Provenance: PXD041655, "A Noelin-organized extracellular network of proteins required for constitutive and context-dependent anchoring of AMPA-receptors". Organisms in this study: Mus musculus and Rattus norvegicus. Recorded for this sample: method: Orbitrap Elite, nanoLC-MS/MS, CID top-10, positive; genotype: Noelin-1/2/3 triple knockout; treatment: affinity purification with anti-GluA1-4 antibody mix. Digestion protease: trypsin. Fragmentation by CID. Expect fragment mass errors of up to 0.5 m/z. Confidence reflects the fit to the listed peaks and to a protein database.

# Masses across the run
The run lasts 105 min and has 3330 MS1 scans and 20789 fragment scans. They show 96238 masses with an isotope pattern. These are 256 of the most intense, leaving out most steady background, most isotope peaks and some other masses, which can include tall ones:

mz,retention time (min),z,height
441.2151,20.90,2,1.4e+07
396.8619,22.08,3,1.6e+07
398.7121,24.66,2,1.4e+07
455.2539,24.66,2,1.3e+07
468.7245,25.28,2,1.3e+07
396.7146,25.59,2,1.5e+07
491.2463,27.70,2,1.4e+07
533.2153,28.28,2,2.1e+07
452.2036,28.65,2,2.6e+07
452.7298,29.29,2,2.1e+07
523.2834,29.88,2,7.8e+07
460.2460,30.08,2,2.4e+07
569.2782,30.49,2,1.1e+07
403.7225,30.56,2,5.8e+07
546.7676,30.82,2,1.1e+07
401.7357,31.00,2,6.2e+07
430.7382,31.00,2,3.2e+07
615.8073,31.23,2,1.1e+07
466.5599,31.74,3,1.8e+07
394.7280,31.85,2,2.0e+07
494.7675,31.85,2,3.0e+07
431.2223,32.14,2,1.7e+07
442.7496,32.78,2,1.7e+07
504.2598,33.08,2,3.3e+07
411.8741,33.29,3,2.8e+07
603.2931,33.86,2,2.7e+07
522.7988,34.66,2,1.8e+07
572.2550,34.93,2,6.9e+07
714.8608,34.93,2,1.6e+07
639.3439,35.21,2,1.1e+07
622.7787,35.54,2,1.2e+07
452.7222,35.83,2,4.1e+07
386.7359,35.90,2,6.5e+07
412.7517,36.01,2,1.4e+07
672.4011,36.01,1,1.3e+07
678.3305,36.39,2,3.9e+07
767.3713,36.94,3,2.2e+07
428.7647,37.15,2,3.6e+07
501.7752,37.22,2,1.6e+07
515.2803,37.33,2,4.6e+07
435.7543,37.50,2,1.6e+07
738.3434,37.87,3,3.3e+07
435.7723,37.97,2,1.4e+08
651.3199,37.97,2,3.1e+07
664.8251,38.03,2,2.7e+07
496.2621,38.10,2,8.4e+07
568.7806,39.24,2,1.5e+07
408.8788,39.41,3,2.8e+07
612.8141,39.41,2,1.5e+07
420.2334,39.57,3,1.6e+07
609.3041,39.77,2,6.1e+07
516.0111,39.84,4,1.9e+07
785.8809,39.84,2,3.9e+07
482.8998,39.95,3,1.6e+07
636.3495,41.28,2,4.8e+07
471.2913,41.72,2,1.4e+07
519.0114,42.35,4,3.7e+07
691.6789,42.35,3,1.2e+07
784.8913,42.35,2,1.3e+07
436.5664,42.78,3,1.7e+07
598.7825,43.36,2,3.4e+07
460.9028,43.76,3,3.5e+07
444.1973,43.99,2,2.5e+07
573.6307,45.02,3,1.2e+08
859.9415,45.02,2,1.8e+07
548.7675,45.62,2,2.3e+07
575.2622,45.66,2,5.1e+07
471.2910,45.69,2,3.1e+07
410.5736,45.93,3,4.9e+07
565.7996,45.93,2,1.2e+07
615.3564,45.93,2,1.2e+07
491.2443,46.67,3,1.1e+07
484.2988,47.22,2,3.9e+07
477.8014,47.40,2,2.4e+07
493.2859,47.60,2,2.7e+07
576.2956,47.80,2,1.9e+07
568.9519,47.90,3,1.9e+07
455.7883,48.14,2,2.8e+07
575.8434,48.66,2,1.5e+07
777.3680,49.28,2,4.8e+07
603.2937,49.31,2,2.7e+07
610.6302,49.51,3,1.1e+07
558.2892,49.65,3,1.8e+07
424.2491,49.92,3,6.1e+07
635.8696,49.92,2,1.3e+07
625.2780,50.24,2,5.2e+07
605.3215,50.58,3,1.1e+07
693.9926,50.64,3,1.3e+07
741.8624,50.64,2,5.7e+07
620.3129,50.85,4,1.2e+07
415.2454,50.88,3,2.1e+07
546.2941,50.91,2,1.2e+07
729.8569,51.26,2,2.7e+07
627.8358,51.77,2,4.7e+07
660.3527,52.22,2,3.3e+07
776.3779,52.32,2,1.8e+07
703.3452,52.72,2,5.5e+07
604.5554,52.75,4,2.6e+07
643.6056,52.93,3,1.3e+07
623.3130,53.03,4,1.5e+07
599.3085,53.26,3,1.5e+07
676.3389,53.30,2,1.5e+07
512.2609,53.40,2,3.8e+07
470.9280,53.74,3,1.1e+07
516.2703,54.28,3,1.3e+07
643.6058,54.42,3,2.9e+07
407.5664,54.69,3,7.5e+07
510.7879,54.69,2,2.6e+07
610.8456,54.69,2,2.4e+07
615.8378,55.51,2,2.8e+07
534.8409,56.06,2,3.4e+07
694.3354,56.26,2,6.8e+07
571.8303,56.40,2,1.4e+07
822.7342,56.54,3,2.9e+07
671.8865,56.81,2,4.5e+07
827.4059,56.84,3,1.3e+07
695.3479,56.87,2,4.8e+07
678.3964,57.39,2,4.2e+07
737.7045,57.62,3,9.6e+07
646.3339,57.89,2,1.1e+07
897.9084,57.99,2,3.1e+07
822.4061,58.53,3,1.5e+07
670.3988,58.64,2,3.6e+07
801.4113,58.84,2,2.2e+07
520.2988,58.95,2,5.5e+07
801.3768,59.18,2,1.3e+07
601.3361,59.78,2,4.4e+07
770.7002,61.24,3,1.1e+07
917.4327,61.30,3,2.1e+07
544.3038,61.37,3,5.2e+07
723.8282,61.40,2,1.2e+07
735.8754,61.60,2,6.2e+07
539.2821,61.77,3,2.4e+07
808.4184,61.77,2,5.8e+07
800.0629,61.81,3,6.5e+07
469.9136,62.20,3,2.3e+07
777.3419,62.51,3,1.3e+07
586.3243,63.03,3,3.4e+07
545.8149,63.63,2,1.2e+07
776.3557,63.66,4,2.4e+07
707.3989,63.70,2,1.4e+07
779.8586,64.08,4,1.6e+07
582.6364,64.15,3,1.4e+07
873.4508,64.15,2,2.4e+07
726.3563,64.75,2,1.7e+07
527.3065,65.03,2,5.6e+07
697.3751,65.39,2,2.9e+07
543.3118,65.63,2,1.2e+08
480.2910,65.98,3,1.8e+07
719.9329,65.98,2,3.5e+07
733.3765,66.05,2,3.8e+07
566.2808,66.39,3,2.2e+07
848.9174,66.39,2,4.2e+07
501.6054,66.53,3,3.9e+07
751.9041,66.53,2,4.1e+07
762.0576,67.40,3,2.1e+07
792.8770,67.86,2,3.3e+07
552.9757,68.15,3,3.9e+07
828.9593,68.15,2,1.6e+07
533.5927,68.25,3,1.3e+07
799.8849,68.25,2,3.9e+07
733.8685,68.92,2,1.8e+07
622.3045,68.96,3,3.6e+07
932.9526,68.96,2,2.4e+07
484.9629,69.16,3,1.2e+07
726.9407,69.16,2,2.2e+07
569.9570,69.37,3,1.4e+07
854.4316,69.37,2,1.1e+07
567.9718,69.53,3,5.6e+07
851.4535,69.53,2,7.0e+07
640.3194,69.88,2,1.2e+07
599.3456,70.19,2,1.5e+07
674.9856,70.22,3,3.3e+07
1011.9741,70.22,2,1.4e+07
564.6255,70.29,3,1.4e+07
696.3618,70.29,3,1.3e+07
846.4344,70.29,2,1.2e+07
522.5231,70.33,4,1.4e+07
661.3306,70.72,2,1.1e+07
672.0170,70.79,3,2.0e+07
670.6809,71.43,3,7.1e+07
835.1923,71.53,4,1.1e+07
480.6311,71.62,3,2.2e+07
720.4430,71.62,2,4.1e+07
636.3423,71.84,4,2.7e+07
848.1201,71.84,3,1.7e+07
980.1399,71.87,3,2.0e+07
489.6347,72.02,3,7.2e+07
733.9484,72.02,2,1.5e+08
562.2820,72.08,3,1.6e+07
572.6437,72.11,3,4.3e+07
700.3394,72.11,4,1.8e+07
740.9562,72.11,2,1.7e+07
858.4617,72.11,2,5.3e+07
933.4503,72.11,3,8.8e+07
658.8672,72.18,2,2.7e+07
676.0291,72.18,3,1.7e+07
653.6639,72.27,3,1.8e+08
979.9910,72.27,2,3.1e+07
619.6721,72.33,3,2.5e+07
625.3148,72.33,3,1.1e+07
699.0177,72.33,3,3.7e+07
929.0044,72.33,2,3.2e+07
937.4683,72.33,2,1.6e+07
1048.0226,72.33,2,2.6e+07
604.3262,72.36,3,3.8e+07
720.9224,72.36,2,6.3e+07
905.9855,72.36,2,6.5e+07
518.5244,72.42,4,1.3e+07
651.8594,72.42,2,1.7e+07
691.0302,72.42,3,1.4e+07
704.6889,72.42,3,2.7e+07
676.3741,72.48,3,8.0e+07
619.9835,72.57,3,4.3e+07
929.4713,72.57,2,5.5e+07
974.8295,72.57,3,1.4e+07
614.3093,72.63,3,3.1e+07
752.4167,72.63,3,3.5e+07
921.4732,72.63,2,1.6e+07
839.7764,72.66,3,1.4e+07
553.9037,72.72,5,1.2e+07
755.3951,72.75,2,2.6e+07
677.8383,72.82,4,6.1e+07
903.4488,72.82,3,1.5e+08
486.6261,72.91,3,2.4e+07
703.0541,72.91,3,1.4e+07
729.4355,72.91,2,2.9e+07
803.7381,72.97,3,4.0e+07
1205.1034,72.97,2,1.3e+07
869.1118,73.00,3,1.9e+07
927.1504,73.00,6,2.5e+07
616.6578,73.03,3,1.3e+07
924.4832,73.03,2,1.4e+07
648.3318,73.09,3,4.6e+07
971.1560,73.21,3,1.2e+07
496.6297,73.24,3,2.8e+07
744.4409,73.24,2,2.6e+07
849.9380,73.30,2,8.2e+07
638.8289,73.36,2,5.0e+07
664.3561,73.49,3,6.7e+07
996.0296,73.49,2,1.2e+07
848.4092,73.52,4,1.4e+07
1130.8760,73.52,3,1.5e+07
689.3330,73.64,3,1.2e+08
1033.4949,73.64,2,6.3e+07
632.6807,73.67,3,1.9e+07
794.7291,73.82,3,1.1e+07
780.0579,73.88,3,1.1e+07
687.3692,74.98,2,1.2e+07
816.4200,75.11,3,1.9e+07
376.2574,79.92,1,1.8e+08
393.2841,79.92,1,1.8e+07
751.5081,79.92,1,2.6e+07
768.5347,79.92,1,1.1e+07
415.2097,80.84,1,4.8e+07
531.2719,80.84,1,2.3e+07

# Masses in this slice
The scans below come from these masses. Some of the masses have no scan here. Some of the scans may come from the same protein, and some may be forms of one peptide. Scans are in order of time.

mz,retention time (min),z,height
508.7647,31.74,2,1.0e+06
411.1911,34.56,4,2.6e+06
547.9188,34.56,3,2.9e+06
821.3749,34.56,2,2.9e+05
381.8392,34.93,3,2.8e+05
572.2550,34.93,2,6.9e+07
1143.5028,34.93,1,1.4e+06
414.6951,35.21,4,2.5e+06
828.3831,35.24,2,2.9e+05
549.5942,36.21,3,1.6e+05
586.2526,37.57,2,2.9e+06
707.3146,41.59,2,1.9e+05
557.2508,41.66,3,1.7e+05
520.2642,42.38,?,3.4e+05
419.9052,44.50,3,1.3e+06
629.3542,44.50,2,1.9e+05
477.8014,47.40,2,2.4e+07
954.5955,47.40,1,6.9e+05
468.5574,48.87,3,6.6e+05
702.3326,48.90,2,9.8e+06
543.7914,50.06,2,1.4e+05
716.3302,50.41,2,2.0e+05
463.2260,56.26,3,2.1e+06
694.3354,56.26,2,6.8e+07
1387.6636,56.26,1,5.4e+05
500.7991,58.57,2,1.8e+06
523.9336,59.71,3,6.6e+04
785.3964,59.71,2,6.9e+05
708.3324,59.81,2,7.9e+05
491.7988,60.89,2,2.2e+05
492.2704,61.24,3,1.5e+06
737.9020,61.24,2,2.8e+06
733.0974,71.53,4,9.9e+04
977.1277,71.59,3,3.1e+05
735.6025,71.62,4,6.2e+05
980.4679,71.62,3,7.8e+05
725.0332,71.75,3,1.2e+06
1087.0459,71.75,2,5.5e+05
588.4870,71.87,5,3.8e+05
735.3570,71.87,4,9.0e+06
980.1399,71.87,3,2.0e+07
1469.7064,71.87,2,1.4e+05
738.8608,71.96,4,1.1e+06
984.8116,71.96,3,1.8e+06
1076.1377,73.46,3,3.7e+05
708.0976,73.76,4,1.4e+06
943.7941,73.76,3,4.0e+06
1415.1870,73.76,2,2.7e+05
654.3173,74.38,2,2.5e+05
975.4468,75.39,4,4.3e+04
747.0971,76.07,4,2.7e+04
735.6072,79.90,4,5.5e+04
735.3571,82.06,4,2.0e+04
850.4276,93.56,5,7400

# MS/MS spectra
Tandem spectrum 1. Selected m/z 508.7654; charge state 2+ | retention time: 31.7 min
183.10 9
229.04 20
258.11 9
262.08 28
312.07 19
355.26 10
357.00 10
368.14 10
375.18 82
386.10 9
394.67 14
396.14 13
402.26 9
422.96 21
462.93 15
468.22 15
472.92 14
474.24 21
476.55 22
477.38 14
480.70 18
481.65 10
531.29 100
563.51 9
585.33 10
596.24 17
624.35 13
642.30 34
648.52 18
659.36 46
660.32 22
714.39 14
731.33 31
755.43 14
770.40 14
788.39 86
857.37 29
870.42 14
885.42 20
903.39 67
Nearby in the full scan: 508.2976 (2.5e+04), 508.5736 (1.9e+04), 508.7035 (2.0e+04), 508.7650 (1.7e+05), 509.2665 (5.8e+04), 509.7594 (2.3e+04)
ID: LS[Formyl]EQGVLDK
Probability: 90%
Protein: a variant or close relative of Glutamate receptor 2 (Gria2, P23819)
Labelled peaks: 229.04: b2; 262.08: y2; 375.18: y3; 394.67: y7 2+; 468.22: b4-H2O; 474.24: y4; 531.29: y5; 624.35: b6-H2O; 642.30: b6; 659.36: y6; 660.32: y6 isotope; 755.43: b7; 770.40: y7-H2O; 788.39: y7; 870.42: b8; 885.42: y8-H2O; 903.39: y8

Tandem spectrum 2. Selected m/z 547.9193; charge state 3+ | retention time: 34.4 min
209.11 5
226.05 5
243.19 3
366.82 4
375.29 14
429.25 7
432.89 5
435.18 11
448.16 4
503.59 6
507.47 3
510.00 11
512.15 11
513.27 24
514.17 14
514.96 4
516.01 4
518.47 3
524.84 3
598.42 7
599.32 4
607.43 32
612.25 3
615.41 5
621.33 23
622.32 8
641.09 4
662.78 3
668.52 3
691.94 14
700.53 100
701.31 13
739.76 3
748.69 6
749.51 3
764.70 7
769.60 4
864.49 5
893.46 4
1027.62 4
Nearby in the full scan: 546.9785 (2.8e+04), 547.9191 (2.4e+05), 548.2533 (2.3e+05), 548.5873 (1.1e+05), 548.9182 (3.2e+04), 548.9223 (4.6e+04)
ID: NKWWYDKGEC[Carbamidomethyl]GAK
Probability: 99%
Protein: a variant or close relative of Glutamate receptor 2 (Gria2, P23819)
Labelled peaks: 243.19: b2; 375.29: y7 2+; 429.25: b3; 432.89: y8 2+; 435.18: y4; 510.00: y12 3+; 607.43: y10 2+; 615.41: b4; 621.33: y6; 622.32: y6 isotope; 700.53: y11 2+; 864.49: y8; 893.46: b6; 1027.62: y9

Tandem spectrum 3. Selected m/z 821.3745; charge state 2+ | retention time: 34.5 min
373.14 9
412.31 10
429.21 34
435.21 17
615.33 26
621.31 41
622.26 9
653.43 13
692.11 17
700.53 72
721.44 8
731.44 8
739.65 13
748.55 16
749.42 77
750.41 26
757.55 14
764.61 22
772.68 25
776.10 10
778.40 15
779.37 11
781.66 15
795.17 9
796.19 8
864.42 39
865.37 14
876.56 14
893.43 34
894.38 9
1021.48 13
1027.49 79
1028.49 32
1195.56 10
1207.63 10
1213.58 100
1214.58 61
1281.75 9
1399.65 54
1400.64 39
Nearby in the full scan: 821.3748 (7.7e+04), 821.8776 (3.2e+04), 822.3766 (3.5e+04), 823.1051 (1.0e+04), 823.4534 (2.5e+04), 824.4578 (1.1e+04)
The same neutral mass as scan 2, at another charge and at about the same time. Shared peaks include scan 2's b3, b4, b6, y4, y6, y8, y9 and y11 2+.
ID: NKWWYDKGEC[Carbamidomethyl]GAK
Probability: 99%
Protein: a variant or close relative of Glutamate receptor 2 (Gria2, P23819)
Labelled peaks: 412.31: b3-NH3; 429.21: b3; 435.21: y4; 615.33: b4; 621.31: y6; 622.26: y6 isotope; 700.53: y11 2+; 731.44: y7-H2O; 748.55: b12 2+; 749.42: y7; 764.61: y12 2+; 778.40: b5; 864.42: y8; 865.37: y8 isotope; 893.43: b6; 894.38: b6 isotope; 1021.48: b7; 1027.49: y9; 1028.49: y9 isotope; 1195.56: y10-H2O; 1207.63: b9; 1213.58: y10; 1214.58: y10 isotope; 1399.65: y11; 1400.64: y11 isotope

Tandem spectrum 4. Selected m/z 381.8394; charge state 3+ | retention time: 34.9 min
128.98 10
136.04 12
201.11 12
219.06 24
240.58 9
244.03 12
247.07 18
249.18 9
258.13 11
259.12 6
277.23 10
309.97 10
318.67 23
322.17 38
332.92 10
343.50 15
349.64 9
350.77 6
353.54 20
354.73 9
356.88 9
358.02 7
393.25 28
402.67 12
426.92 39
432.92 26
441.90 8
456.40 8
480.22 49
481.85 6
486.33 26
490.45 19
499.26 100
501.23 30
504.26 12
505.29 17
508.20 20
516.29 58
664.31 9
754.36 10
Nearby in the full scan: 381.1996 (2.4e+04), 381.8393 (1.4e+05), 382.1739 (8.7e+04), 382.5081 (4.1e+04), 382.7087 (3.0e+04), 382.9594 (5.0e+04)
ID: GADQEYSAFR
Probability: 99%
Protein: Glutamate receptor 2 (Gria2, P23819)
Labelled peaks: 128.98: b2; 136.04: imm(Y); 240.58: y4 2+; 244.03: b3; 322.17: y2; 332.92: b6 2+; 393.25: y3; 402.67: b8-H2O 2+; 480.22: y4; 499.26: y8-H2O 2+; 501.23: b5; 508.20: y8 2+; 664.31: b6; 754.36: y6-H2O

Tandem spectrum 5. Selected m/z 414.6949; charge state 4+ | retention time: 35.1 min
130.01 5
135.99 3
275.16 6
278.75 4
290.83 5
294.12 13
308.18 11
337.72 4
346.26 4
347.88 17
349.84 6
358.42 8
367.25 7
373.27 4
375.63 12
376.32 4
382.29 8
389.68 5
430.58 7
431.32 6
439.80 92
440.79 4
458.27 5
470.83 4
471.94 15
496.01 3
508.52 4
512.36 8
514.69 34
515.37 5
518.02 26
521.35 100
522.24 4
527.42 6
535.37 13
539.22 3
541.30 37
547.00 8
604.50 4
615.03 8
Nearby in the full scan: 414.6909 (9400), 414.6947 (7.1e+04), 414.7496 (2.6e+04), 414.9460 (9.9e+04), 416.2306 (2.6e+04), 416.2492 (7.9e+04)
Against scan 2, the neutral mass is about 14.01 Da heavier. Shifted by that mass, divided by the ion's charge: scan 2's y7 2+ to 382.29, y8 2+ to 439.80, y12 3+ to 514.69.
ID: NKWWYDKGEC[Propionamide]GAK
Probability: 70%
Protein: a variant or close relative of Glutamate receptor 2 (Gria2, P23819), if the peptide is right
Labelled peaks: 135.99: imm(Y); 275.16: y3; 308.18: b4 2+; 347.88: y9 3+; 382.29: y7 2+; 439.80: y8 2+; 471.94: y11 3+; 514.69: y12 3+; 521.35: y9 2+; 604.50: b9 2+

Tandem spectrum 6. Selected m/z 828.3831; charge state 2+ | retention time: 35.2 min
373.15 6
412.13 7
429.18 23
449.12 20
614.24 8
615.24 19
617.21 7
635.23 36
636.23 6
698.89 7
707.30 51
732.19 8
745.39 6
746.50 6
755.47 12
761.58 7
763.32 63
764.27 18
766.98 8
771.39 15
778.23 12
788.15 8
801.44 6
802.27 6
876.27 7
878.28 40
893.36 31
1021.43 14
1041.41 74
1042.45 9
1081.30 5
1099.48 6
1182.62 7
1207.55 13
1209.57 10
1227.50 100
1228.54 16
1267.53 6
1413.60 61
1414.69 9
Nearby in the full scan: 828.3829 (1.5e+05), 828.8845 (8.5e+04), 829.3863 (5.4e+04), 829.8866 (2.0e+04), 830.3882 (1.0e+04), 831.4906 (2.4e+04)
Compared with scan 2, this peptide measures about 14.02 Da heavier. Shared peaks include scan 2's b3, b4 and b6. Shifted by that mass, divided by the ion's charge: scan 2's y4 to 449.12, y6 to 635.23, y8 to 878.28, y9 to 1041.41, y10 2+ to 614.24.
ID: NKWWYDKGEC[Propionamide]GAK
Probability: 70%
Protein: a variant or close relative of Glutamate receptor 2 (Gria2, P23819), if the peptide is right
Labelled peaks: 373.15: y7-H2O 2+; 412.13: b3-NH3; 429.18: b3; 449.12: y4; 614.24: y10 2+; 615.24: b4; 617.21: y6-H2O; 635.23: y6; 636.23: y6 isotope; 707.30: y11 2+; 745.39: y7-H2O; 755.47: b12 2+; 763.32: y7; 764.27: y7 isotope; 771.39: y12 2+; 778.23: b5; 876.27: b6-NH3; 878.28: y8; 893.36: b6; 1021.43: b7; 1041.41: y9; 1042.45: y9 isotope; 1207.55: b9; 1209.57: y10-H2O; 1227.50: y10; 1228.54: y10 isotope; 1413.60: y11; 1414.69: y11 isotope

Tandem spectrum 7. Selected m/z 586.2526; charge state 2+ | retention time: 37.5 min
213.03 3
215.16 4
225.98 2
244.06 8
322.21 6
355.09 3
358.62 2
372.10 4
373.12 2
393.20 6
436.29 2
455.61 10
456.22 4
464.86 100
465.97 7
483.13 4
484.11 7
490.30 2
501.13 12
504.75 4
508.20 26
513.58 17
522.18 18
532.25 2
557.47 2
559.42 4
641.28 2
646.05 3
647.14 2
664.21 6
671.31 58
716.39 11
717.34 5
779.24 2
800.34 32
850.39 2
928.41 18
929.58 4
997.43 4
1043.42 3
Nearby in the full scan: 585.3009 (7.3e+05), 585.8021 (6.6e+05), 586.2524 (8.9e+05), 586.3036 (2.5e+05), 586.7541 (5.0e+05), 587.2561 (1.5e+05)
Compared with scan 4, this peptide measures about 27.99 Da heavier. Recurring here: that scan's b3, b5, b6, y2 and y3. Moved by the same mass, divided by the ion's charge: that scan's y4 to 508.20, y8 2+ to 522.18.
ID: GADQEYS[Formyl]AFR
Probability: 90%
Protein: Glutamate receptor 2 (Gria2, P23819)
Labelled peaks: 225.98: b3-H2O; 244.06: b3; 322.21: y2; 355.09: b4-NH3; 372.10: b4; 393.20: y3; 455.61: y7-H2O 2+; 464.86: y7 2+; 483.13: b5-H2O; 484.11: b5-NH3; 490.30: y4-H2O; 501.13: b5; 508.20: y4; 522.18: y8 2+; 664.21: b6; 671.31: y5; 779.24: b7; 800.34: y6; 850.39: b8; 928.41: y7; 929.58: y7 isotope; 997.43: b9; 1043.42: y8

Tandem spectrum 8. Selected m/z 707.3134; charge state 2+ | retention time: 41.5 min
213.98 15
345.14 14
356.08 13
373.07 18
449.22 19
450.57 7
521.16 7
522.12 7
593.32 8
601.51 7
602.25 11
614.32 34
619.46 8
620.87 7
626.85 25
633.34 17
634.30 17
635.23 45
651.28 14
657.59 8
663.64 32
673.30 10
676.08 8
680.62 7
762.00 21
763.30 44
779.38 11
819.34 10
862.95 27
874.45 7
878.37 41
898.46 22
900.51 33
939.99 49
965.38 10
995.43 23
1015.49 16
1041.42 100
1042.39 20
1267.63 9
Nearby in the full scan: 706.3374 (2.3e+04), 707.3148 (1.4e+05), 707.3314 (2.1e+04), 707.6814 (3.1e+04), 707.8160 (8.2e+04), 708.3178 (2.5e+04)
ID: WWYDKGEC[Propionamide]GAK
Probability: 70%
Protein: a variant or close relative of Glutamate receptor 2 (Gria2, P23819), if the peptide is right
Labelled peaks: 345.14: a2; 356.08: b2-NH3; 373.07: b2; 449.22: y4; 521.16: y9 2+; 614.32: y10 2+; 633.34: b4-H2O; 634.30: b10 2+; 635.23: y6; 651.28: b4; 763.30: y7; 779.38: b5; 819.34: b6-NH3; 878.37: y8; 965.38: b7; 1041.42: y9; 1042.39: y9 isotope; 1267.63: b10

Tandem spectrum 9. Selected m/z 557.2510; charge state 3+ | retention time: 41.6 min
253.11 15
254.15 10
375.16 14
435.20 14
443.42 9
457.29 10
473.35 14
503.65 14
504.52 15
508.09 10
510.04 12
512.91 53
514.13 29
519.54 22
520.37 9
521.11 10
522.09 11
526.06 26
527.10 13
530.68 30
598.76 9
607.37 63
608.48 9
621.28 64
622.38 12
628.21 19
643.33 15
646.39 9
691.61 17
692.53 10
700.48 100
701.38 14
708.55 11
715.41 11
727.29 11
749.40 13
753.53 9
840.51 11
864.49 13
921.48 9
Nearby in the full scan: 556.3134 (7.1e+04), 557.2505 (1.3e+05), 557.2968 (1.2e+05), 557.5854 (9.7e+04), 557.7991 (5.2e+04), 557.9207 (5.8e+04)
Relative to scan 2, this peptide measures about 28.00 Da heavier. The peaks in common include scan 2's y4, y6, y7 2+, y8, y10 2+ and y11 2+. Moved by the same mass: scan 2's b3 to 457.29, b4 to 643.33, b6 to 921.48.
ID: [Formyl]-NKWWYDKGEC[Carbamidomethyl]GAK
Probability: 70%
Close rivals: NK[Formyl]WWYDKGEC[Carbamidomethyl]GAK, 15%
Protein: a variant or close relative of Glutamate receptor 2 (Gria2, P23819)
Labelled peaks (best match): 375.16: y7 2+; 435.20: y4; 457.29: b3; 607.37: y10 2+; 621.28: y6; 622.38: y6 isotope; 643.33: b4; 700.48: y11 2+; 727.29: b11 2+; 749.40: y7; 753.53: b12-H2O 2+; 864.49: y8; 921.48: b6

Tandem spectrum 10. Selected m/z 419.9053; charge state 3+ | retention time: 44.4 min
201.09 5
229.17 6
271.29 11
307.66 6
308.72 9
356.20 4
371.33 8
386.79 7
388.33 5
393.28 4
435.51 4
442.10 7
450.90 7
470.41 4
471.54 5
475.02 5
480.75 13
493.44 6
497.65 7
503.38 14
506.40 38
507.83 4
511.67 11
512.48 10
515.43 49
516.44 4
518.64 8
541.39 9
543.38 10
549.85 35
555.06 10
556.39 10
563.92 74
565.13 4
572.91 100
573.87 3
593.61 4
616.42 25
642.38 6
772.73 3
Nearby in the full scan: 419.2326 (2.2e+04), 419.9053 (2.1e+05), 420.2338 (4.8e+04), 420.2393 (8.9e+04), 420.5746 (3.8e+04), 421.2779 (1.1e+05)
Relative to scan 1, this peptide measures about 241.18 Da heavier. The peaks in common include that scan's b2 and b6. Shifted by that mass, divided by the ion's charge: scan 1's y2 to 503.38 (y4 here), y3 to 616.42 (y5 here), y5 to 772.73 (y7 here), y7 2+ to 515.43 (y9 2+ here).
ID: LS[Formyl]EQGVLDKLK
Probability: 85%
Protein: a variant or close relative of Glutamate receptor 2 (Gria2, P23819)
Labelled peaks: 201.09: a2; 229.17: b2; 308.72: y5 2+; 371.33: y3-NH3; 386.79: y7 2+; 388.33: y3; 450.90: y8 2+; 503.38: y4; 506.40: y9-H2O 2+; 515.43: y9 2+; 543.38: b5; 556.39: b10 2+; 563.92: y10-H2O 2+; 572.91: y10 2+; 616.42: y5; 642.38: b6; 772.73: y7

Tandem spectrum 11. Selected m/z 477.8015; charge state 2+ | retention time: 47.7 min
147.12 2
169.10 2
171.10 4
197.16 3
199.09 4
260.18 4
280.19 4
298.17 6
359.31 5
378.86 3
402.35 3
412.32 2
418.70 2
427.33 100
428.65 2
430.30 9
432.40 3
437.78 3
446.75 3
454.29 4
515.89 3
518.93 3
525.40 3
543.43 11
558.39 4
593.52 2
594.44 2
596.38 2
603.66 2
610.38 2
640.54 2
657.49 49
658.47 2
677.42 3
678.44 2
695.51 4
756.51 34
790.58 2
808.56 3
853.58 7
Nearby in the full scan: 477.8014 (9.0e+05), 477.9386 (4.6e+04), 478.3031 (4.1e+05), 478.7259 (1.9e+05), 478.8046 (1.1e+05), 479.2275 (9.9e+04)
ID: TPVNLAVLK
Probability: 99%
Protein: a variant or close relative of Glutamate receptor 2 (Gria2, P23819)
Labelled peaks: 147.12: y1; 171.10: a2; 199.09: b2; 260.18: y2; 280.19: b3-H2O; 298.17: b3; 359.31: y3; 378.86: y7 2+; 427.33: y8 2+; 430.30: y4; 543.43: y5; 596.38: b6; 657.49: y6; 658.47: y6 isotope; 677.42: b7-H2O; 695.51: b7; 756.51: y7; 790.58: b8-H2O; 808.56: b8; 853.58: y8

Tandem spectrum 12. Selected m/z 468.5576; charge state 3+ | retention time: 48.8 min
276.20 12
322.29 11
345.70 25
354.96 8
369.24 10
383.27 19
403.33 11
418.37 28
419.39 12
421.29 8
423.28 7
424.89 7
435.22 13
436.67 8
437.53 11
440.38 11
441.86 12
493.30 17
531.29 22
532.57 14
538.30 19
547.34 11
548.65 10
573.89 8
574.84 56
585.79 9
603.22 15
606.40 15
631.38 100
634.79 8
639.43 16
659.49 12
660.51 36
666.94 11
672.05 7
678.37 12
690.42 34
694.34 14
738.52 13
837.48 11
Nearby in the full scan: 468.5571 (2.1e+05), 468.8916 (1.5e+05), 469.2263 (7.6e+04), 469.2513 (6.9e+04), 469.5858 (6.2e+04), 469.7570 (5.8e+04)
ID: VGM[Oxidation]VQFSTSEFR
Probability: 99%
Protein: Glutamate receptor 2 (Gria2, P23819)
Labelled peaks: 276.20: a3; 322.29: y2; 383.27: b7 2+; 403.33: b4; 424.89: b8-H2O 2+; 437.53: y7 2+; 531.29: b5; 538.30: y4; 606.40: b11-H2O 2+; 639.43: y5; 678.37: b6

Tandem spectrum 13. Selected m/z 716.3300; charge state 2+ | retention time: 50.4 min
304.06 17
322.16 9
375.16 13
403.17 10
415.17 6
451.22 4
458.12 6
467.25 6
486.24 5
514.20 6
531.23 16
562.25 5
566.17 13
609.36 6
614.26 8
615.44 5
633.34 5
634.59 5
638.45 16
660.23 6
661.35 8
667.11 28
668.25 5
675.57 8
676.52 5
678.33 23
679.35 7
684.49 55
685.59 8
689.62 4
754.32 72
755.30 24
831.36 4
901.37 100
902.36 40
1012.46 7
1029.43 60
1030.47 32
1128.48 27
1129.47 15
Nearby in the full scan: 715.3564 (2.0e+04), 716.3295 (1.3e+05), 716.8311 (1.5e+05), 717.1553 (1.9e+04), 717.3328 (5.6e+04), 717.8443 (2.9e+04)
Relative to scan 12, the neutral mass is about 27.99 Da heavier. The peaks in common include that scan's b4, b5, b6 and y2. Shifted by that mass: scan 12's y4 to 566.17.
ID: VGM[Oxidation]VQFSTS[Formyl]EFR
Probability: 85%
Protein: Glutamate receptor 2 (Gria2, P23819)
Labelled peaks: 304.06: b3; 322.16: y2; 375.16: a4; 403.17: b4; 451.22: y3; 514.20: b5-NH3; 531.23: b5; 566.17: y4; 638.45: y10 2+; 660.23: b6-H2O; 661.35: b6-NH3; 667.11: y11 2+ or y5; 678.33: b6; 679.35: b6 isotope; 754.32: y6; 755.30: y6 isotope; 901.37: y7; 902.36: y7 isotope; 1012.46: y8-NH3; 1029.43: y8; 1030.47: y8 isotope; 1128.48: y9; 1129.47: y9 isotope

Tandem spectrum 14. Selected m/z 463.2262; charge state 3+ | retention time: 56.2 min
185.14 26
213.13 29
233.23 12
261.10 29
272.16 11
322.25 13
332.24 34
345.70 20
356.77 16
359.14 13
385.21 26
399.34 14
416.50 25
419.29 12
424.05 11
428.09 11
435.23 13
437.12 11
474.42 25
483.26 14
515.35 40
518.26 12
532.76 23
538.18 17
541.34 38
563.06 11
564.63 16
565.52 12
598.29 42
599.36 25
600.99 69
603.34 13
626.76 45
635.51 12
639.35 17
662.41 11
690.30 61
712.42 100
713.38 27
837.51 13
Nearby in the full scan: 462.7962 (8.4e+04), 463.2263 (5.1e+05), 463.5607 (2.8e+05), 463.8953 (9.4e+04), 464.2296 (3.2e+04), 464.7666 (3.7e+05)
Relative to scan 12, this peptide measures about 15.99 Da lighter. Shared peaks include scan 12's y2, y4, y5 and y7 2+. Moved by the same mass: that scan's b5 to 515.35, b6 to 662.41.
ID: VGMVQFSTSEFR
Probability: 90%
Protein: Glutamate receptor 2 (Gria2, P23819)
Labelled peaks: 322.25: y2; 437.12: y7 2+; 515.35: b5; 538.18: y4; 598.29: b11-H2O 2+; 639.35: y5; 662.41: b6

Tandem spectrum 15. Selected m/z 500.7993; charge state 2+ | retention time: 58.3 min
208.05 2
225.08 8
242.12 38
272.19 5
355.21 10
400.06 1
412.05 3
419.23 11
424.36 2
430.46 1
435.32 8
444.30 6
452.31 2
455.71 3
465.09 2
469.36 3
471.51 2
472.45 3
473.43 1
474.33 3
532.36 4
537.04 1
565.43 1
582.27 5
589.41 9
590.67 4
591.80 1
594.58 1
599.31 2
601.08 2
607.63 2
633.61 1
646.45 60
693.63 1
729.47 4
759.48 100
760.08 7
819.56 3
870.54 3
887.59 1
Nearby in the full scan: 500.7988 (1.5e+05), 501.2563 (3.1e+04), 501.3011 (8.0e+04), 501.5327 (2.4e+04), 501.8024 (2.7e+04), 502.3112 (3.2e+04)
ID: IQIGGLFPR
Probability: 99%
Protein: Glutamate receptor 2 (Gria2, P23819)
Labelled peaks: 225.08: b2-NH3; 242.12: b2; 272.19: y2; 355.21: b3; 419.23: y3; 444.30: y8 2+; 452.31: b5-NH3; 469.36: b5; 532.36: y4; 582.27: b6; 589.41: y5; 646.45: y6; 729.47: b7; 759.48: y7; 870.54: y8-NH3

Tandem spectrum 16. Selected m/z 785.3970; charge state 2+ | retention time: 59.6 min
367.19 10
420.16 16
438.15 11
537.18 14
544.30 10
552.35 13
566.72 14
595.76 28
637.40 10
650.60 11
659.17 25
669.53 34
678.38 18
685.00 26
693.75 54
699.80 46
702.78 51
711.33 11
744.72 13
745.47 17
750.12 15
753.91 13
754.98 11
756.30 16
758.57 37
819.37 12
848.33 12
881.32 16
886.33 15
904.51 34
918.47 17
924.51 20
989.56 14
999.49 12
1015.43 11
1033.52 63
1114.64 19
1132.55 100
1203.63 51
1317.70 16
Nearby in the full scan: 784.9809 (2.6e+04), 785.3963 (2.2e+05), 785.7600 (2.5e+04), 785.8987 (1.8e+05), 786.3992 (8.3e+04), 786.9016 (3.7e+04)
ID: LTPHIDNLEVANSF
Probability: 99%
Protein: Glutamate receptor 2 (Gria2, P23819)
Labelled peaks: 367.19: y3; 420.16: y4-H2O; 438.15: y4; 537.18: y5; 544.30: b5-H2O; 669.53: y12-H2O 2+; 678.38: y12 2+; 702.78: b13 2+; 904.51: b8; 1015.43: b9-H2O; 1033.52: b9; 1114.64: b10-H2O; 1132.55: b10; 1203.63: b11; 1317.70: b12

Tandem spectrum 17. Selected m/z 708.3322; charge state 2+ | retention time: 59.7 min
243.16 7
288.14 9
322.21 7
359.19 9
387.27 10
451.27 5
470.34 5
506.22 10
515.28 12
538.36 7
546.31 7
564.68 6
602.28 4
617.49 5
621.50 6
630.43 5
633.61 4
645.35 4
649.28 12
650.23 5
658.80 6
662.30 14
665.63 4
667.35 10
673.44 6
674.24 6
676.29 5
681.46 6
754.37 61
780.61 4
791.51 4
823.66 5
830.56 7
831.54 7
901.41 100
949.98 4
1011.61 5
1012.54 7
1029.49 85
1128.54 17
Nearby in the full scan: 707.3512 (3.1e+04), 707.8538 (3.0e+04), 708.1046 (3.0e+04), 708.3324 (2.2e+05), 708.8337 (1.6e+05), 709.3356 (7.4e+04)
Against scan 13, the neutral mass is about 16.00 Da lighter. Shared peaks include scan 13's y2, y3, y6, y7, y8 and y9. Moved by the same mass, divided by the ion's charge: scan 13's b3 to 288.14, b4 to 387.27, b5 to 515.28, b6 to 662.30, y10 2+ to 630.43.
ID: VGMVQFST[Formyl]SEFR
Probability: 70%
Close rivals: VGMVQFSTS[Formyl]EFR, 20%
Protein: Glutamate receptor 2 (Gria2, P23819)
Labelled peaks (best match): 288.14: b3; 322.21: y2; 359.19: a4; 387.27: b4; 451.27: y3; 506.22: y8-H2O 2+; 515.28: b5; 538.36: y4; 630.43: y10 2+; 645.35: b6-NH3; 649.28: y5-H2O; 658.80: y11 2+; 662.30: b6; 667.35: y5; 754.37: y6; 901.41: y7; 1011.61: y8-H2O; 1012.54: y8-NH3; 1029.49: y8; 1128.54: y9

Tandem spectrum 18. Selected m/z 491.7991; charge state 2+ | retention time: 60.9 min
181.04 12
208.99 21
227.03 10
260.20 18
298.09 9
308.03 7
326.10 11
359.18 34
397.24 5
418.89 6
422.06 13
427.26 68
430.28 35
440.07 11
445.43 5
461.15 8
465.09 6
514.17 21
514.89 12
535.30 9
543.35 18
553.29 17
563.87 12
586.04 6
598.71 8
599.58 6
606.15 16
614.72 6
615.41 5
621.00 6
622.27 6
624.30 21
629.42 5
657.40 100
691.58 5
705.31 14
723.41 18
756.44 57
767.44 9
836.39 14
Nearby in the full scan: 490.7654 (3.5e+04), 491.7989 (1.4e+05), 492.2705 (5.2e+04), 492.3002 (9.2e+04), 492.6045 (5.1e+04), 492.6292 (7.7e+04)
ID: [Formyl]-TPVNLAVLK
Probability: 50%
Close rivals: T[Formyl]PVNLAVLK, 40%
Protein: a variant or close relative of Glutamate receptor 2 (Gria2, P23819)
Labelled peaks (best match): 208.99: b2-H2O; 227.03: b2; 260.20: y2; 298.09: a3; 308.03: b3-H2O; 326.10: b3; 359.18: y3; 427.26: y8 2+; 430.28: y4; 440.07: b4; 535.30: b5-H2O; 543.35: y5; 553.29: b5; 624.30: b6; 657.40: y6; 705.31: b7-H2O; 723.41: b7; 756.44: y7; 836.39: b8

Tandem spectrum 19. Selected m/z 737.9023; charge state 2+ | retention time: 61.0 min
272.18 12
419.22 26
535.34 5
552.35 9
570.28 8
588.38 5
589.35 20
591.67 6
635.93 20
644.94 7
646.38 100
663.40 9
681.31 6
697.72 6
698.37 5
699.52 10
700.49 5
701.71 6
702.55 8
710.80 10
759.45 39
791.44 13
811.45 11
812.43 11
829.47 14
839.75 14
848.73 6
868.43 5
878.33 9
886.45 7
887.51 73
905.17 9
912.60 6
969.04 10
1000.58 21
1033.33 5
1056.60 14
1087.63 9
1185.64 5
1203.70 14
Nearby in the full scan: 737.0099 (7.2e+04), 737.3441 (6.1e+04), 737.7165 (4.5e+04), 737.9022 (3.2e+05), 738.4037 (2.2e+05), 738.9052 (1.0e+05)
Relative to scan 15, the neutral mass is about 474.21 Da heavier. Recurring here: that scan's y2, y3, y5, y6 and y7. Shifted by that mass: scan 15's b3 to 829.47 (b8 here), b6 to 1056.60 (b11 here), b7 to 1203.70 (b12 here).
ID: VSSNSIQIGGLFPR
Probability: 99%
Protein: Glutamate receptor 2 (Gria2, P23819)
Labelled peaks: 272.18: y2; 419.22: y3; 535.34: y10-H2O 2+; 570.28: b6-H2O; 588.38: b6; 589.35: y5; 635.93: y12-H2O 2+; 644.94: y12 2+; 646.38: y6; 698.37: b7-H2O; 759.45: y7; 811.45: b8-H2O; 812.43: b8-NH3; 829.47: b8; 868.43: b9-H2O; 886.45: b9; 887.51: y8; 1000.58: y9; 1056.60: b11; 1087.63: y10; 1185.64: b12-H2O; 1203.70: b12

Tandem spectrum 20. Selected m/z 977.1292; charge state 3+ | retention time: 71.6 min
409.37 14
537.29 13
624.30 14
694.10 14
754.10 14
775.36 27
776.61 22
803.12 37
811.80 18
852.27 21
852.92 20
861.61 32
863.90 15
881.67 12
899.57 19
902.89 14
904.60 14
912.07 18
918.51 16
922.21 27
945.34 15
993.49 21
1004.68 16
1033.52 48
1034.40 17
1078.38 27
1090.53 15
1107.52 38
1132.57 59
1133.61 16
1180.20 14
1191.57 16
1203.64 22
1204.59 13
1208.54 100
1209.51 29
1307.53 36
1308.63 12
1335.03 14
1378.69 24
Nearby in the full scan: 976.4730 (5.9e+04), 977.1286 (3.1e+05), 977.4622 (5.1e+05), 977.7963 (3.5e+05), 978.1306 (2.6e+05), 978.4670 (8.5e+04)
Against scan 16, this peptide measures about 1359.59 Da heavier. Shared peaks include scan 16's b8, b9, b10 and b11.
ID: LTPHIDNLEVANSFAVTNAFC[Trioxidation]SQFSR
Probability: 90%
Protein: Glutamate receptor 2 (Gria2, P23819)
Labelled peaks: 409.37: y3; 537.29: y4; 624.30: y5; 694.10: b13-H2O 2+; 775.36: y6; 803.12: b15-H2O 2+; 811.80: b15 2+; 852.92: b16-NH3 2+ or b16-H2O 2+; 861.61: b16 2+; 863.90: y15 2+; 899.57: y16 2+; 904.60: b8; 912.07: b17 2+; 993.49: y8; 1004.68: b19 2+ or y18-H2O 2+; 1033.52: b9; 1034.40: b9 isotope; 1078.38: b20 2+; 1090.53: y9-NH3; 1107.52: y9; 1132.57: b10; 1133.61: b10 isotope; 1191.57: y10-NH3; 1203.64: b11; 1204.59: b11 isotope; 1208.54: y10; 1209.51: y10 isotope; 1307.53: y11; 1308.63: y11 isotope; 1335.03: b24 2+

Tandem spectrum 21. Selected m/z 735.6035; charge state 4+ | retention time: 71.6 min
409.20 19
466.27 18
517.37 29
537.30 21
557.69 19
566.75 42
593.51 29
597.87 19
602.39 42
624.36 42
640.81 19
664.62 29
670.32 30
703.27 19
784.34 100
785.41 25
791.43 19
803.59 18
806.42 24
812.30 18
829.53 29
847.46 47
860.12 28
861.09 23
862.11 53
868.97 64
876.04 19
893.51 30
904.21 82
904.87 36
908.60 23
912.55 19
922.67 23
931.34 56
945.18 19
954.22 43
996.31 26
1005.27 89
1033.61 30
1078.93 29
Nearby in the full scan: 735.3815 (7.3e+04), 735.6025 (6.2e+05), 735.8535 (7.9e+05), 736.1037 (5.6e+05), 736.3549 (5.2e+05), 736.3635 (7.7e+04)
Relative to scan 20, this peptide measures about 10.02 Da heavier. The peaks in common include that scan's b9, b15 2+, b17 2+, y3, y4 and y5. Moved by the same mass, divided by the ion's charge: that scan's y15 2+ to 868.97, y16 2+ to 904.87.
ID: LTPHIDNLEVAN[Deamidated]SFAVTNAFC[Carbamidomethyl]SQFSR
Probability: 95%
Protein: Glutamate receptor 2 (Gria2, P23819)
Labelled peaks: 409.20: y3; 466.27: y7 2+; 517.37: b9 2+; 537.30: y4; 566.75: b10 2+; 602.39: b11 2+; 624.36: y5; 703.27: b13 2+; 784.34: y6; 785.41: y6 isotope; 791.43: b7; 803.59: b15-H2O 2+; 812.30: b15 2+; 860.12: y15-H2O 2+; 862.11: b16 2+; 868.97: y15 2+; 904.87: y16 2+; 912.55: b17 2+; 931.34: y7; 945.18: y17-H2O 2+; 954.22: y17 2+; 1005.27: b19 2+; 1033.61: b9; 1078.93: b20 2+

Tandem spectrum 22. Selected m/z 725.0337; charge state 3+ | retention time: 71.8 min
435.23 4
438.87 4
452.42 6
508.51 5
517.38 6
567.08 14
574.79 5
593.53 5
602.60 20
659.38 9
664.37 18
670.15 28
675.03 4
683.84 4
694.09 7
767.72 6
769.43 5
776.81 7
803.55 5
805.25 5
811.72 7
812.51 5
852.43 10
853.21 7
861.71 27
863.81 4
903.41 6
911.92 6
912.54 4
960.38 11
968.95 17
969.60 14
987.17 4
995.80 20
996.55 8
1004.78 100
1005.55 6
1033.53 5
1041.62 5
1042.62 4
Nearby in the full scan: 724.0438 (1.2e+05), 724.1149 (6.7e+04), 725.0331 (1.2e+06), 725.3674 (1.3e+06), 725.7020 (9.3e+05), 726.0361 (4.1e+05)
Compared with scan 16, the neutral mass is about 603.30 Da heavier. Recurring here: scan 16's b9. Moved by the same mass, divided by the ion's charge: that scan's b13 2+ to 1004.78 (b19 2+ here), y4 to 1041.62 (y10 here).
ID: LTPHIDNLEVANSFAVTNAF
Probability: 99%
Protein: Glutamate receptor 2 (Gria2, P23819)
Labelled peaks: 435.23: y4-NH3; 517.38: b9 2+; 567.08: b10 2+; 602.60: b11 2+; 659.38: b12 2+ or b6-H2O; 769.43: y7; 852.43: b16-H2O 2+; 861.71: b16 2+; 960.38: b18-H2O 2+ or b18-NH3 2+; 968.95: b18 2+; 995.80: b19-H2O 2+; 1004.78: b19 2+; 1033.53: b9; 1041.62: y10; 1042.62: y10 isotope

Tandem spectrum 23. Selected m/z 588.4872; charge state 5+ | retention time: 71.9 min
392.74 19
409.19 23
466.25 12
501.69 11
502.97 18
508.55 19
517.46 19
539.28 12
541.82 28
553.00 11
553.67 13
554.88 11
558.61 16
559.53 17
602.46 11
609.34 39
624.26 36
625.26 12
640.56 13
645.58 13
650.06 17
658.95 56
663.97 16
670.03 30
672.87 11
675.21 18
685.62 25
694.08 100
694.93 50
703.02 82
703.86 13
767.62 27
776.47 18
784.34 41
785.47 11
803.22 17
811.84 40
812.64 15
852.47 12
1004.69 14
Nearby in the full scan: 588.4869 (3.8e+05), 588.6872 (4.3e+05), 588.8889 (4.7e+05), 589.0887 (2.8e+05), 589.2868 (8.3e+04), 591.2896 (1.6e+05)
Against scan 21, this peptide measures about 0.99 Da lighter. Recurring here: that scan's b9 2+, b11 2+, b13 2+, y3, y5, y6 and y7 2+.
ID: LTPHIDNLEVANSFAVTNAFC[Carbamidomethyl]SQFSR
Probability: 99%
Protein: Glutamate receptor 2 (Gria2, P23819)
Labelled peaks: 392.74: y6 2+; 409.19: y3; 466.25: y7 2+; 501.69: y8 2+; 517.46: b9 2+; 602.46: b11 2+; 609.34: y10 2+; 624.26: y5; 625.26: y5 isotope; 658.95: y11 2+; 703.02: b13 2+; 776.47: b14 2+; 784.34: y6; 785.47: y6 isotope; 811.84: b15 2+ or y14 2+; 852.47: b16-H2O 2+; 1004.69: b19 2+

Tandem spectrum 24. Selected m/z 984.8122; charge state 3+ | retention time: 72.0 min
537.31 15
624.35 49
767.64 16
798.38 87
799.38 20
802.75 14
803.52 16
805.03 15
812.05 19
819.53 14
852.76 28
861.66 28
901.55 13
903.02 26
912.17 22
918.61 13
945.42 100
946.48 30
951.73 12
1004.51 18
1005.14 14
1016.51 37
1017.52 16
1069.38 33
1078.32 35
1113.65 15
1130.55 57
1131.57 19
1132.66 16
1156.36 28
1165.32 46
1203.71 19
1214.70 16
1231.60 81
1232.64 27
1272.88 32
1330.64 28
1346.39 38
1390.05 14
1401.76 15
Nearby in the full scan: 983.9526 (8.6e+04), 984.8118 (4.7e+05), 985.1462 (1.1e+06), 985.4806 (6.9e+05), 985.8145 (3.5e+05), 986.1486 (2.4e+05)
Compared with scan 23, the neutral mass is about 14.02 Da heavier. Recurring here: scan 23's b19 2+ and y5. Shifted by that mass: that scan's y6 to 798.38.
ID: LTPHIDNLEVANSFAVTNAFC[Propionamide]SQFSR
Probability: 90%
Protein: Glutamate receptor 2 (Gria2, P23819)
Labelled peaks: 537.31: y4; 624.35: y5; 767.64: b14-H2O 2+; 798.38: y6; 799.38: y6 isotope; 812.05: b15 2+; 861.66: b16 2+; 903.02: b17-H2O 2+; 912.17: b17 2+; 945.42: y7; 946.48: y7 isotope; 951.73: y17-H2O 2+; 1004.51: b19 2+; 1016.51: y8; 1017.52: y8 isotope; 1078.32: b20 2+; 1130.55: y9; 1131.57: y9 isotope; 1165.32: b21 2+; 1203.71: b11; 1231.60: y10; 1232.64: y10 isotope; 1272.88: b23 2+; 1330.64: y11; 1346.39: b24 2+; 1390.05: b25 2+; 1401.76: y12

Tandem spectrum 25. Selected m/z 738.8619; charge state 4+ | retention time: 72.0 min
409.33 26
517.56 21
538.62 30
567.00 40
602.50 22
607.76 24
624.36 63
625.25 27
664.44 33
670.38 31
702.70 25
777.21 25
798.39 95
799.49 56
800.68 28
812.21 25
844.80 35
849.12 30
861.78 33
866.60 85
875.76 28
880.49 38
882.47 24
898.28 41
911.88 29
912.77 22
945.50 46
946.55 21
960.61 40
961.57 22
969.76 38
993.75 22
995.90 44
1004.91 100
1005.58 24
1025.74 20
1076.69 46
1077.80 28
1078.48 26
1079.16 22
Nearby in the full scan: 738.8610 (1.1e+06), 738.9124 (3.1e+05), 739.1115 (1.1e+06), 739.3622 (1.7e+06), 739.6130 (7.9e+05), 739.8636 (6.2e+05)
ID: LTPHIDNLEVANSFAVTNAFC[Propionamide]SQFSR
Probability: 40%
Protein: Glutamate receptor 2 (Gria2, P23819), if the peptide is right
Labelled peaks: 409.33: y3; 517.56: b9 2+; 567.00: b10 2+; 602.50: b11 2+; 624.36: y5; 625.25: y5 isotope; 702.70: b13 2+; 798.39: y6; 799.49: y6 isotope; 812.21: b15 2+; 861.78: b16 2+; 875.76: y15 2+; 911.88: b17 2+; 945.50: y7; 946.55: y7 isotope; 960.61: y17 2+; 1004.91: b19 2+; 1005.58: a9; 1078.48: b20 2+

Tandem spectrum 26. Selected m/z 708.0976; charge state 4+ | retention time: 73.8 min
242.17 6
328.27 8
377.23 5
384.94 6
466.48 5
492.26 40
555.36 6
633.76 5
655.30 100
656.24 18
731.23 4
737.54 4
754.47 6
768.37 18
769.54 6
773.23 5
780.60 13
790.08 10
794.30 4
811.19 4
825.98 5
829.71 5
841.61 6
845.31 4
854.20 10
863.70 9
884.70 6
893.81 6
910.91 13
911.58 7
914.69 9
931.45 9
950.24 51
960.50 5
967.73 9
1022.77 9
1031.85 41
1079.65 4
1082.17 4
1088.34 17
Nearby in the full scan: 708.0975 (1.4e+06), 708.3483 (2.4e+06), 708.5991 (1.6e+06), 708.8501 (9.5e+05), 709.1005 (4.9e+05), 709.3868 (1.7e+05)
ID: GALLSLIEYYQWDKFAYLYDSDR
Probability: 99%
Protein: Glutamate receptor 2 (Gria2, P23819)
Labelled peaks: 242.17: b3; 328.27: y5 2+; 377.23: y3; 384.94: y6 2+; 466.48: y7 2+; 492.26: y4; 555.36: b6; 655.30: y5; 656.24: y5 isotope; 768.37: y6; 790.08: y12 2+; 854.20: y13 2+; 863.70: y20 3+; 914.69: b15 2+; 931.45: y7; 950.24: b16 2+; 960.50: b9; 1022.77: b17-H2O 2+; 1031.85: b17 2+; 1088.34: b18 2+

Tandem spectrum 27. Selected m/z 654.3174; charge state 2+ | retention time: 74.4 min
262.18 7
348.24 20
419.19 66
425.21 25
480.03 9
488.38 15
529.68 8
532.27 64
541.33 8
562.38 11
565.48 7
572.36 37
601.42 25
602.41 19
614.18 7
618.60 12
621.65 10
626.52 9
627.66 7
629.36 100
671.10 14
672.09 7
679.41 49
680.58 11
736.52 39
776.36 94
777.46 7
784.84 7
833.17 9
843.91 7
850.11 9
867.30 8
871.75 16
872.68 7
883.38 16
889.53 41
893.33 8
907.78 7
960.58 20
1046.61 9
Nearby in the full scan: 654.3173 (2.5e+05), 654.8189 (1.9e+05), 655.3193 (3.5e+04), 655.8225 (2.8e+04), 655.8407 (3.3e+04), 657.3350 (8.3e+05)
ID: [Formyl]-GVYAIFGFYDK
Probability: 90%
Protein: Glutamate receptor 2 (Gria2, P23819)
Labelled peaks: 262.18: y2; 348.24: b3; 419.19: b4; 425.21: y3; 532.27: b5; 562.38: y9 2+; 572.36: y4; 629.36: y5; 679.41: b6; 680.58: b6 isotope; 736.52: b7; 776.36: y6; 777.46: y6 isotope; 883.38: b8; 889.53: y7; 960.58: y8; 1046.61: b9

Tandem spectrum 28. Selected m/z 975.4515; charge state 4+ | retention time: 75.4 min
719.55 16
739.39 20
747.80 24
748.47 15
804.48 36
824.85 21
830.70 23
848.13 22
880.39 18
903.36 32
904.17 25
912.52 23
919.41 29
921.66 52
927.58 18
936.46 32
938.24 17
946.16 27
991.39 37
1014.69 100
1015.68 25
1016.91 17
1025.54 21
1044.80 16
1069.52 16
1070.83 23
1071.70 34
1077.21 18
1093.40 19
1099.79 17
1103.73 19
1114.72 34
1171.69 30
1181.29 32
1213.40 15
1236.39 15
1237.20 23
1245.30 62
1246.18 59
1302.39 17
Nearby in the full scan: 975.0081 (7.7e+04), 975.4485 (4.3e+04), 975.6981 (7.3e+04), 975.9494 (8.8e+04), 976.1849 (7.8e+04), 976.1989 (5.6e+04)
ID: ETQSSESTNEFGIFNSLWFSLGAFMRQGC[Carbamidomethyl]DISPR
Probability: 90%
Protein: a variant or close relative of Glutamate receptor 2 (Gria2, P23819)
Labelled peaks: 719.55: y12 2+; 747.80: y13 2+; 804.48: y7; 830.70: y21 3+; 848.13: y15 2+; 921.66: y16 2+; 927.58: b17-H2O 2+; 936.46: b17 2+ or y24 3+; 1014.69: y17 2+; 1093.40: b10; 1114.72: y19 2+; 1171.69: y20 2+; 1181.29: y31 3+; 1245.30: y21 2+

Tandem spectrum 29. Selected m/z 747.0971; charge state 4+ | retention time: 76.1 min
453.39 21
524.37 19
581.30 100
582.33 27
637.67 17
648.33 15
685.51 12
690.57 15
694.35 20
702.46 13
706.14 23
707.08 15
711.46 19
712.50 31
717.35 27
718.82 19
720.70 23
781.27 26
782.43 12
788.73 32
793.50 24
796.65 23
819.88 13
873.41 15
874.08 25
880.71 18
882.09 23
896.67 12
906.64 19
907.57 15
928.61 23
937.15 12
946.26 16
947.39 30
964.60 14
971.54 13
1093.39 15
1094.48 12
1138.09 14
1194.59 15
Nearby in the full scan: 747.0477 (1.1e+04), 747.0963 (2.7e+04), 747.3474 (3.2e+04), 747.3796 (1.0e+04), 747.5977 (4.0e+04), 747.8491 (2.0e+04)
ID: ETQSSESTNEFGIFNSLWFSLGAFMR
Probability: 90%
Protein: a variant or close relative of Glutamate receptor 2 (Gria2, P23819)
Labelled peaks: 453.39: y3; 524.37: y4; 581.30: y5; 582.33: y5 isotope; 694.35: y6; 706.14: b13 2+; 781.27: y7; 782.43: y7 isotope; 788.73: y13 2+; 873.41: y15 2+; 928.61: y8; 947.39: b9-NH3 or y16 2+; 964.60: b9; 1093.39: b10; 1094.48: b10 isotope

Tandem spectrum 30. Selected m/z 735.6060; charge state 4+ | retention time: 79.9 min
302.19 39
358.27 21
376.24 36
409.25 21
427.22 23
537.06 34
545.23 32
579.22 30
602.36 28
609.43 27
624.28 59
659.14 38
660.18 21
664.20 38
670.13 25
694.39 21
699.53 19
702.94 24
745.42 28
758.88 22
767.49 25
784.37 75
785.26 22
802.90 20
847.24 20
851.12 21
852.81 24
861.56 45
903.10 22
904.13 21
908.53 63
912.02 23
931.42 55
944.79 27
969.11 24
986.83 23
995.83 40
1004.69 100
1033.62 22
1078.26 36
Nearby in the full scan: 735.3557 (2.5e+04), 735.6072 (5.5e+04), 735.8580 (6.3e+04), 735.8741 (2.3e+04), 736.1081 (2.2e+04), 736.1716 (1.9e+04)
ID: LTPHIDNLEVANSFAVTNAFC[Carbamidomethyl]SQFSR picked at isotope +1
Probability: 90%
Protein: Glutamate receptor 2 (Gria2, P23819)
Labelled peaks: 409.25: y3; 537.06: y4; 602.36: b11 2+; 609.43: y10 2+; 624.28: y5; 702.94: b13 2+; 758.88: y13-H2O 2+; 784.37: y6; 785.26: y6 isotope; 861.56: b16 2+; 912.02: b17 2+; 931.42: y7; 969.11: b18 2+; 1004.69: b19 2+; 1033.62: b9; 1078.26: b20 2+

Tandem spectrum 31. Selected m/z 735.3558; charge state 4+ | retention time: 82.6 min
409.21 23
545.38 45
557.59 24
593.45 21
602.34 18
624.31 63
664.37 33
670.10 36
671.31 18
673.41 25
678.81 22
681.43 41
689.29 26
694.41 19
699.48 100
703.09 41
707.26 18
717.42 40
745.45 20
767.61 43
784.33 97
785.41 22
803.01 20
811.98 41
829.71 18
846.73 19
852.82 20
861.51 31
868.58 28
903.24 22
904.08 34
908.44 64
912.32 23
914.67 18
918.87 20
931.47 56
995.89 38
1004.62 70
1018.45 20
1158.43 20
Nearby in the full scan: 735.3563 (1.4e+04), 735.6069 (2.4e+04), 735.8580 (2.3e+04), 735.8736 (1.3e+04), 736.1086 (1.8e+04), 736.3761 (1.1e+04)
Same neutral mass as scan 23, at another charge, but 11 min later. The peaks in common include that scan's b11 2+, b13 2+, b19 2+, y3, y5 and y6.
ID: LTPHIDNLEVANSFAVTNAFC[Carbamidomethyl]SQFSR
Probability: 90%
Protein: Glutamate receptor 2 (Gria2, P23819)
Labelled peaks: 409.21: y3; 602.34: b11 2+; 624.31: y5; 703.09: b13 2+; 767.61: y13 2+ or b14-H2O 2+; 784.33: y6; 785.41: y6 isotope; 803.01: b15-H2O 2+ or y14-NH3 2+; 861.51: b16 2+; 868.58: y15 2+; 904.08: y16 2+; 912.32: b17 2+; 931.47: y7; 1004.62: b19 2+; 1018.45: y18 2+; 1158.43: b21 2+

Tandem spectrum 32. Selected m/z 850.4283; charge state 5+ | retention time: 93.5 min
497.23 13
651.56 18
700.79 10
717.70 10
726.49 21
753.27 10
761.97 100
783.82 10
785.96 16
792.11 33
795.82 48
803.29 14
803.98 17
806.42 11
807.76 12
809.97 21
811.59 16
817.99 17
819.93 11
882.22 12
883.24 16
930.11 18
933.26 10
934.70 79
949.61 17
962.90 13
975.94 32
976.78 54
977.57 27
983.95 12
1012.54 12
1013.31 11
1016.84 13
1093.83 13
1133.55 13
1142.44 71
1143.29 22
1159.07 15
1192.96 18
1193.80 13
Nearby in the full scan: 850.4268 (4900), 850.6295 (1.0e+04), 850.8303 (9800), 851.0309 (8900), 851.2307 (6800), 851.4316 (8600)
ID: SVNTITSFC[Carbamidomethyl]GTLHVSFITPSFPTDGTHPFVIQMRPDLK
Probability: 60%
Protein: Glutamate receptor 2 (Gria2, P23819), if the peptide is right
Labelled peaks: 497.23: b5-H2O; 761.97: y20 3+; 795.82: y21 3+; 819.93: y14 2+; 933.26: b17 2+; 976.78: y17 2+; 1093.83: y19 2+; 1142.44: y20 2+; 1192.96: y21 2+

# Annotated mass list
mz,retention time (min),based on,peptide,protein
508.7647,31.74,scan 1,LS[Formyl]EQGVLDK,a variant or close relative of Gria2
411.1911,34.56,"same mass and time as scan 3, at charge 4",NKWWYDKGEC[Carbamidomethyl]GAK,a variant or close relative of Gria2
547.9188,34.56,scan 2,NKWWYDKGEC[Carbamidomethyl]GAK,a variant or close relative of Gria2
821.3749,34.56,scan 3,NKWWYDKGEC[Carbamidomethyl]GAK,a variant or close relative of Gria2
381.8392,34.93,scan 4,GADQEYSAFR,Gria2
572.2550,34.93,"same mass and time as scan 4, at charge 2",GADQEYSAFR,Gria2
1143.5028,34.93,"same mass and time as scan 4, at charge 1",GADQEYSAFR,Gria2
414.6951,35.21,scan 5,NKWWYDKGEC[Propionamide]GAK (uncertain),"a variant or close relative of Gria2, if the peptide is right"
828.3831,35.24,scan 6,NKWWYDKGEC[Propionamide]GAK (uncertain),"a variant or close relative of Gria2, if the peptide is right"
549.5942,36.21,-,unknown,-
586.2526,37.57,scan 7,GADQEYS[Formyl]AFR,Gria2
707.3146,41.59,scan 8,WWYDKGEC[Propionamide]GAK (uncertain),"a variant or close relative of Gria2, if the peptide is right"
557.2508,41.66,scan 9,[Formyl]-NKWWYDKGEC[Carbamidomethyl]GAK (site uncertain),a variant or close relative of Gria2
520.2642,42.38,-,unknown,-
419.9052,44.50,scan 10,LS[Formyl]EQGVLDKLK,a variant or close relative of Gria2
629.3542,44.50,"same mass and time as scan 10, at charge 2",LS[Formyl]EQGVLDKLK,a variant or close relative of Gria2
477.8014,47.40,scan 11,TPVNLAVLK,a variant or close relative of Gria2
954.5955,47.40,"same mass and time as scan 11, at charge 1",TPVNLAVLK,a variant or close relative of Gria2
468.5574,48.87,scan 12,VGM[Oxidation]VQFSTSEFR,Gria2
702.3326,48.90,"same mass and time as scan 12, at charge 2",VGM[Oxidation]VQFSTSEFR,Gria2
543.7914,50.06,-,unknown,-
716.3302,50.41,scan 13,VGM[Oxidation]VQFSTS[Formyl]EFR,Gria2
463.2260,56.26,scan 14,VGMVQFSTSEFR,Gria2
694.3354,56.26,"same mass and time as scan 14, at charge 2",VGMVQFSTSEFR,Gria2
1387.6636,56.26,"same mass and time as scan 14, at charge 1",VGMVQFSTSEFR,Gria2
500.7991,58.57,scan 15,IQIGGLFPR,Gria2
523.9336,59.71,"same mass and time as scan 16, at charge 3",LTPHIDNLEVANSF,Gria2
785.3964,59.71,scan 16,LTPHIDNLEVANSF,Gria2
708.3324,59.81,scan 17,VGMVQFST[Formyl]SEFR (site uncertain),Gria2
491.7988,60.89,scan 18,[Formyl]-TPVNLAVLK (site uncertain),a variant or close relative of Gria2
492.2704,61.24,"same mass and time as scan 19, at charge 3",VSSNSIQIGGLFPR,Gria2
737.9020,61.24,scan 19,VSSNSIQIGGLFPR,Gria2
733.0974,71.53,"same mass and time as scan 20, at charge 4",LTPHIDNLEVANSFAVTNAFC[Trioxidation]SQFSR,Gria2
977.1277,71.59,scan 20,LTPHIDNLEVANSFAVTNAFC[Trioxidation]SQFSR,Gria2
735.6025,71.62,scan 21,LTPHIDNLEVAN[Deamidated]SFAVTNAFC[Carbamidomethyl]SQFSR,Gria2
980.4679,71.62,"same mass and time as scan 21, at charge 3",LTPHIDNLEVAN[Deamidated]SFAVTNAFC[Carbamidomethyl]SQFSR,Gria2
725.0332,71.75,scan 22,LTPHIDNLEVANSFAVTNAF,Gria2
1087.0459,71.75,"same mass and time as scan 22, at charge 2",LTPHIDNLEVANSFAVTNAF,Gria2
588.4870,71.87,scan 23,LTPHIDNLEVANSFAVTNAFC[Carbamidomethyl]SQFSR,Gria2
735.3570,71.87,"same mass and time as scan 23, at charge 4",LTPHIDNLEVANSFAVTNAFC[Carbamidomethyl]SQFSR,Gria2
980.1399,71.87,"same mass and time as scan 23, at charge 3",LTPHIDNLEVANSFAVTNAFC[Carbamidomethyl]SQFSR,Gria2
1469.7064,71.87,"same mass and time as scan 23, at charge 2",LTPHIDNLEVANSFAVTNAFC[Carbamidomethyl]SQFSR,Gria2
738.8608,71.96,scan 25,LTPHIDNLEVANSFAVTNAFC[Propionamide]SQFSR (only a guess),"Gria2, if the peptide is right"
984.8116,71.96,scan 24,LTPHIDNLEVANSFAVTNAFC[Propionamide]SQFSR,Gria2
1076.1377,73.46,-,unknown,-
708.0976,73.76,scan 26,GALLSLIEYYQWDKFAYLYDSDR,Gria2
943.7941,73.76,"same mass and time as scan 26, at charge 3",GALLSLIEYYQWDKFAYLYDSDR,Gria2
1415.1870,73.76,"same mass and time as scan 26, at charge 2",GALLSLIEYYQWDKFAYLYDSDR,Gria2
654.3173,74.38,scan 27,[Formyl]-GVYAIFGFYDK,Gria2
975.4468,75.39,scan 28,ETQSSESTNEFGIFNSLWFSLGAFMRQGC[Carbamidomethyl]DISPR,a variant or close relative of Gria2
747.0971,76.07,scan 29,ETQSSESTNEFGIFNSLWFSLGAFMR,a variant or close relative of Gria2
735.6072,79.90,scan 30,LTPHIDNLEVANSFAVTNAFC[Carbamidomethyl]SQFSR picked at isotope +1,Gria2
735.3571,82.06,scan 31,LTPHIDNLEVANSFAVTNAFC[Carbamidomethyl]SQFSR,Gria2
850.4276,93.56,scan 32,SVNTITSFC[Carbamidomethyl]GTLHVSFITPSFPTDGTHPFVIQMRPDLK (uncertain),"Gria2, if the peptide is right"

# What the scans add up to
- Scans 1, 2, 3, 4, 7, 9, 10, 11, 12, 13, 14, 15, 16, 17, 18, 19, 20, 21, 22, 23, 24, 26, 27, 28, 29, 30 and 31: 15 peptides of Glutamate receptor 2 (Gria2, P23819) or of its close relatives. Scans 5, 6, 8, 25 and 32 may belong here too.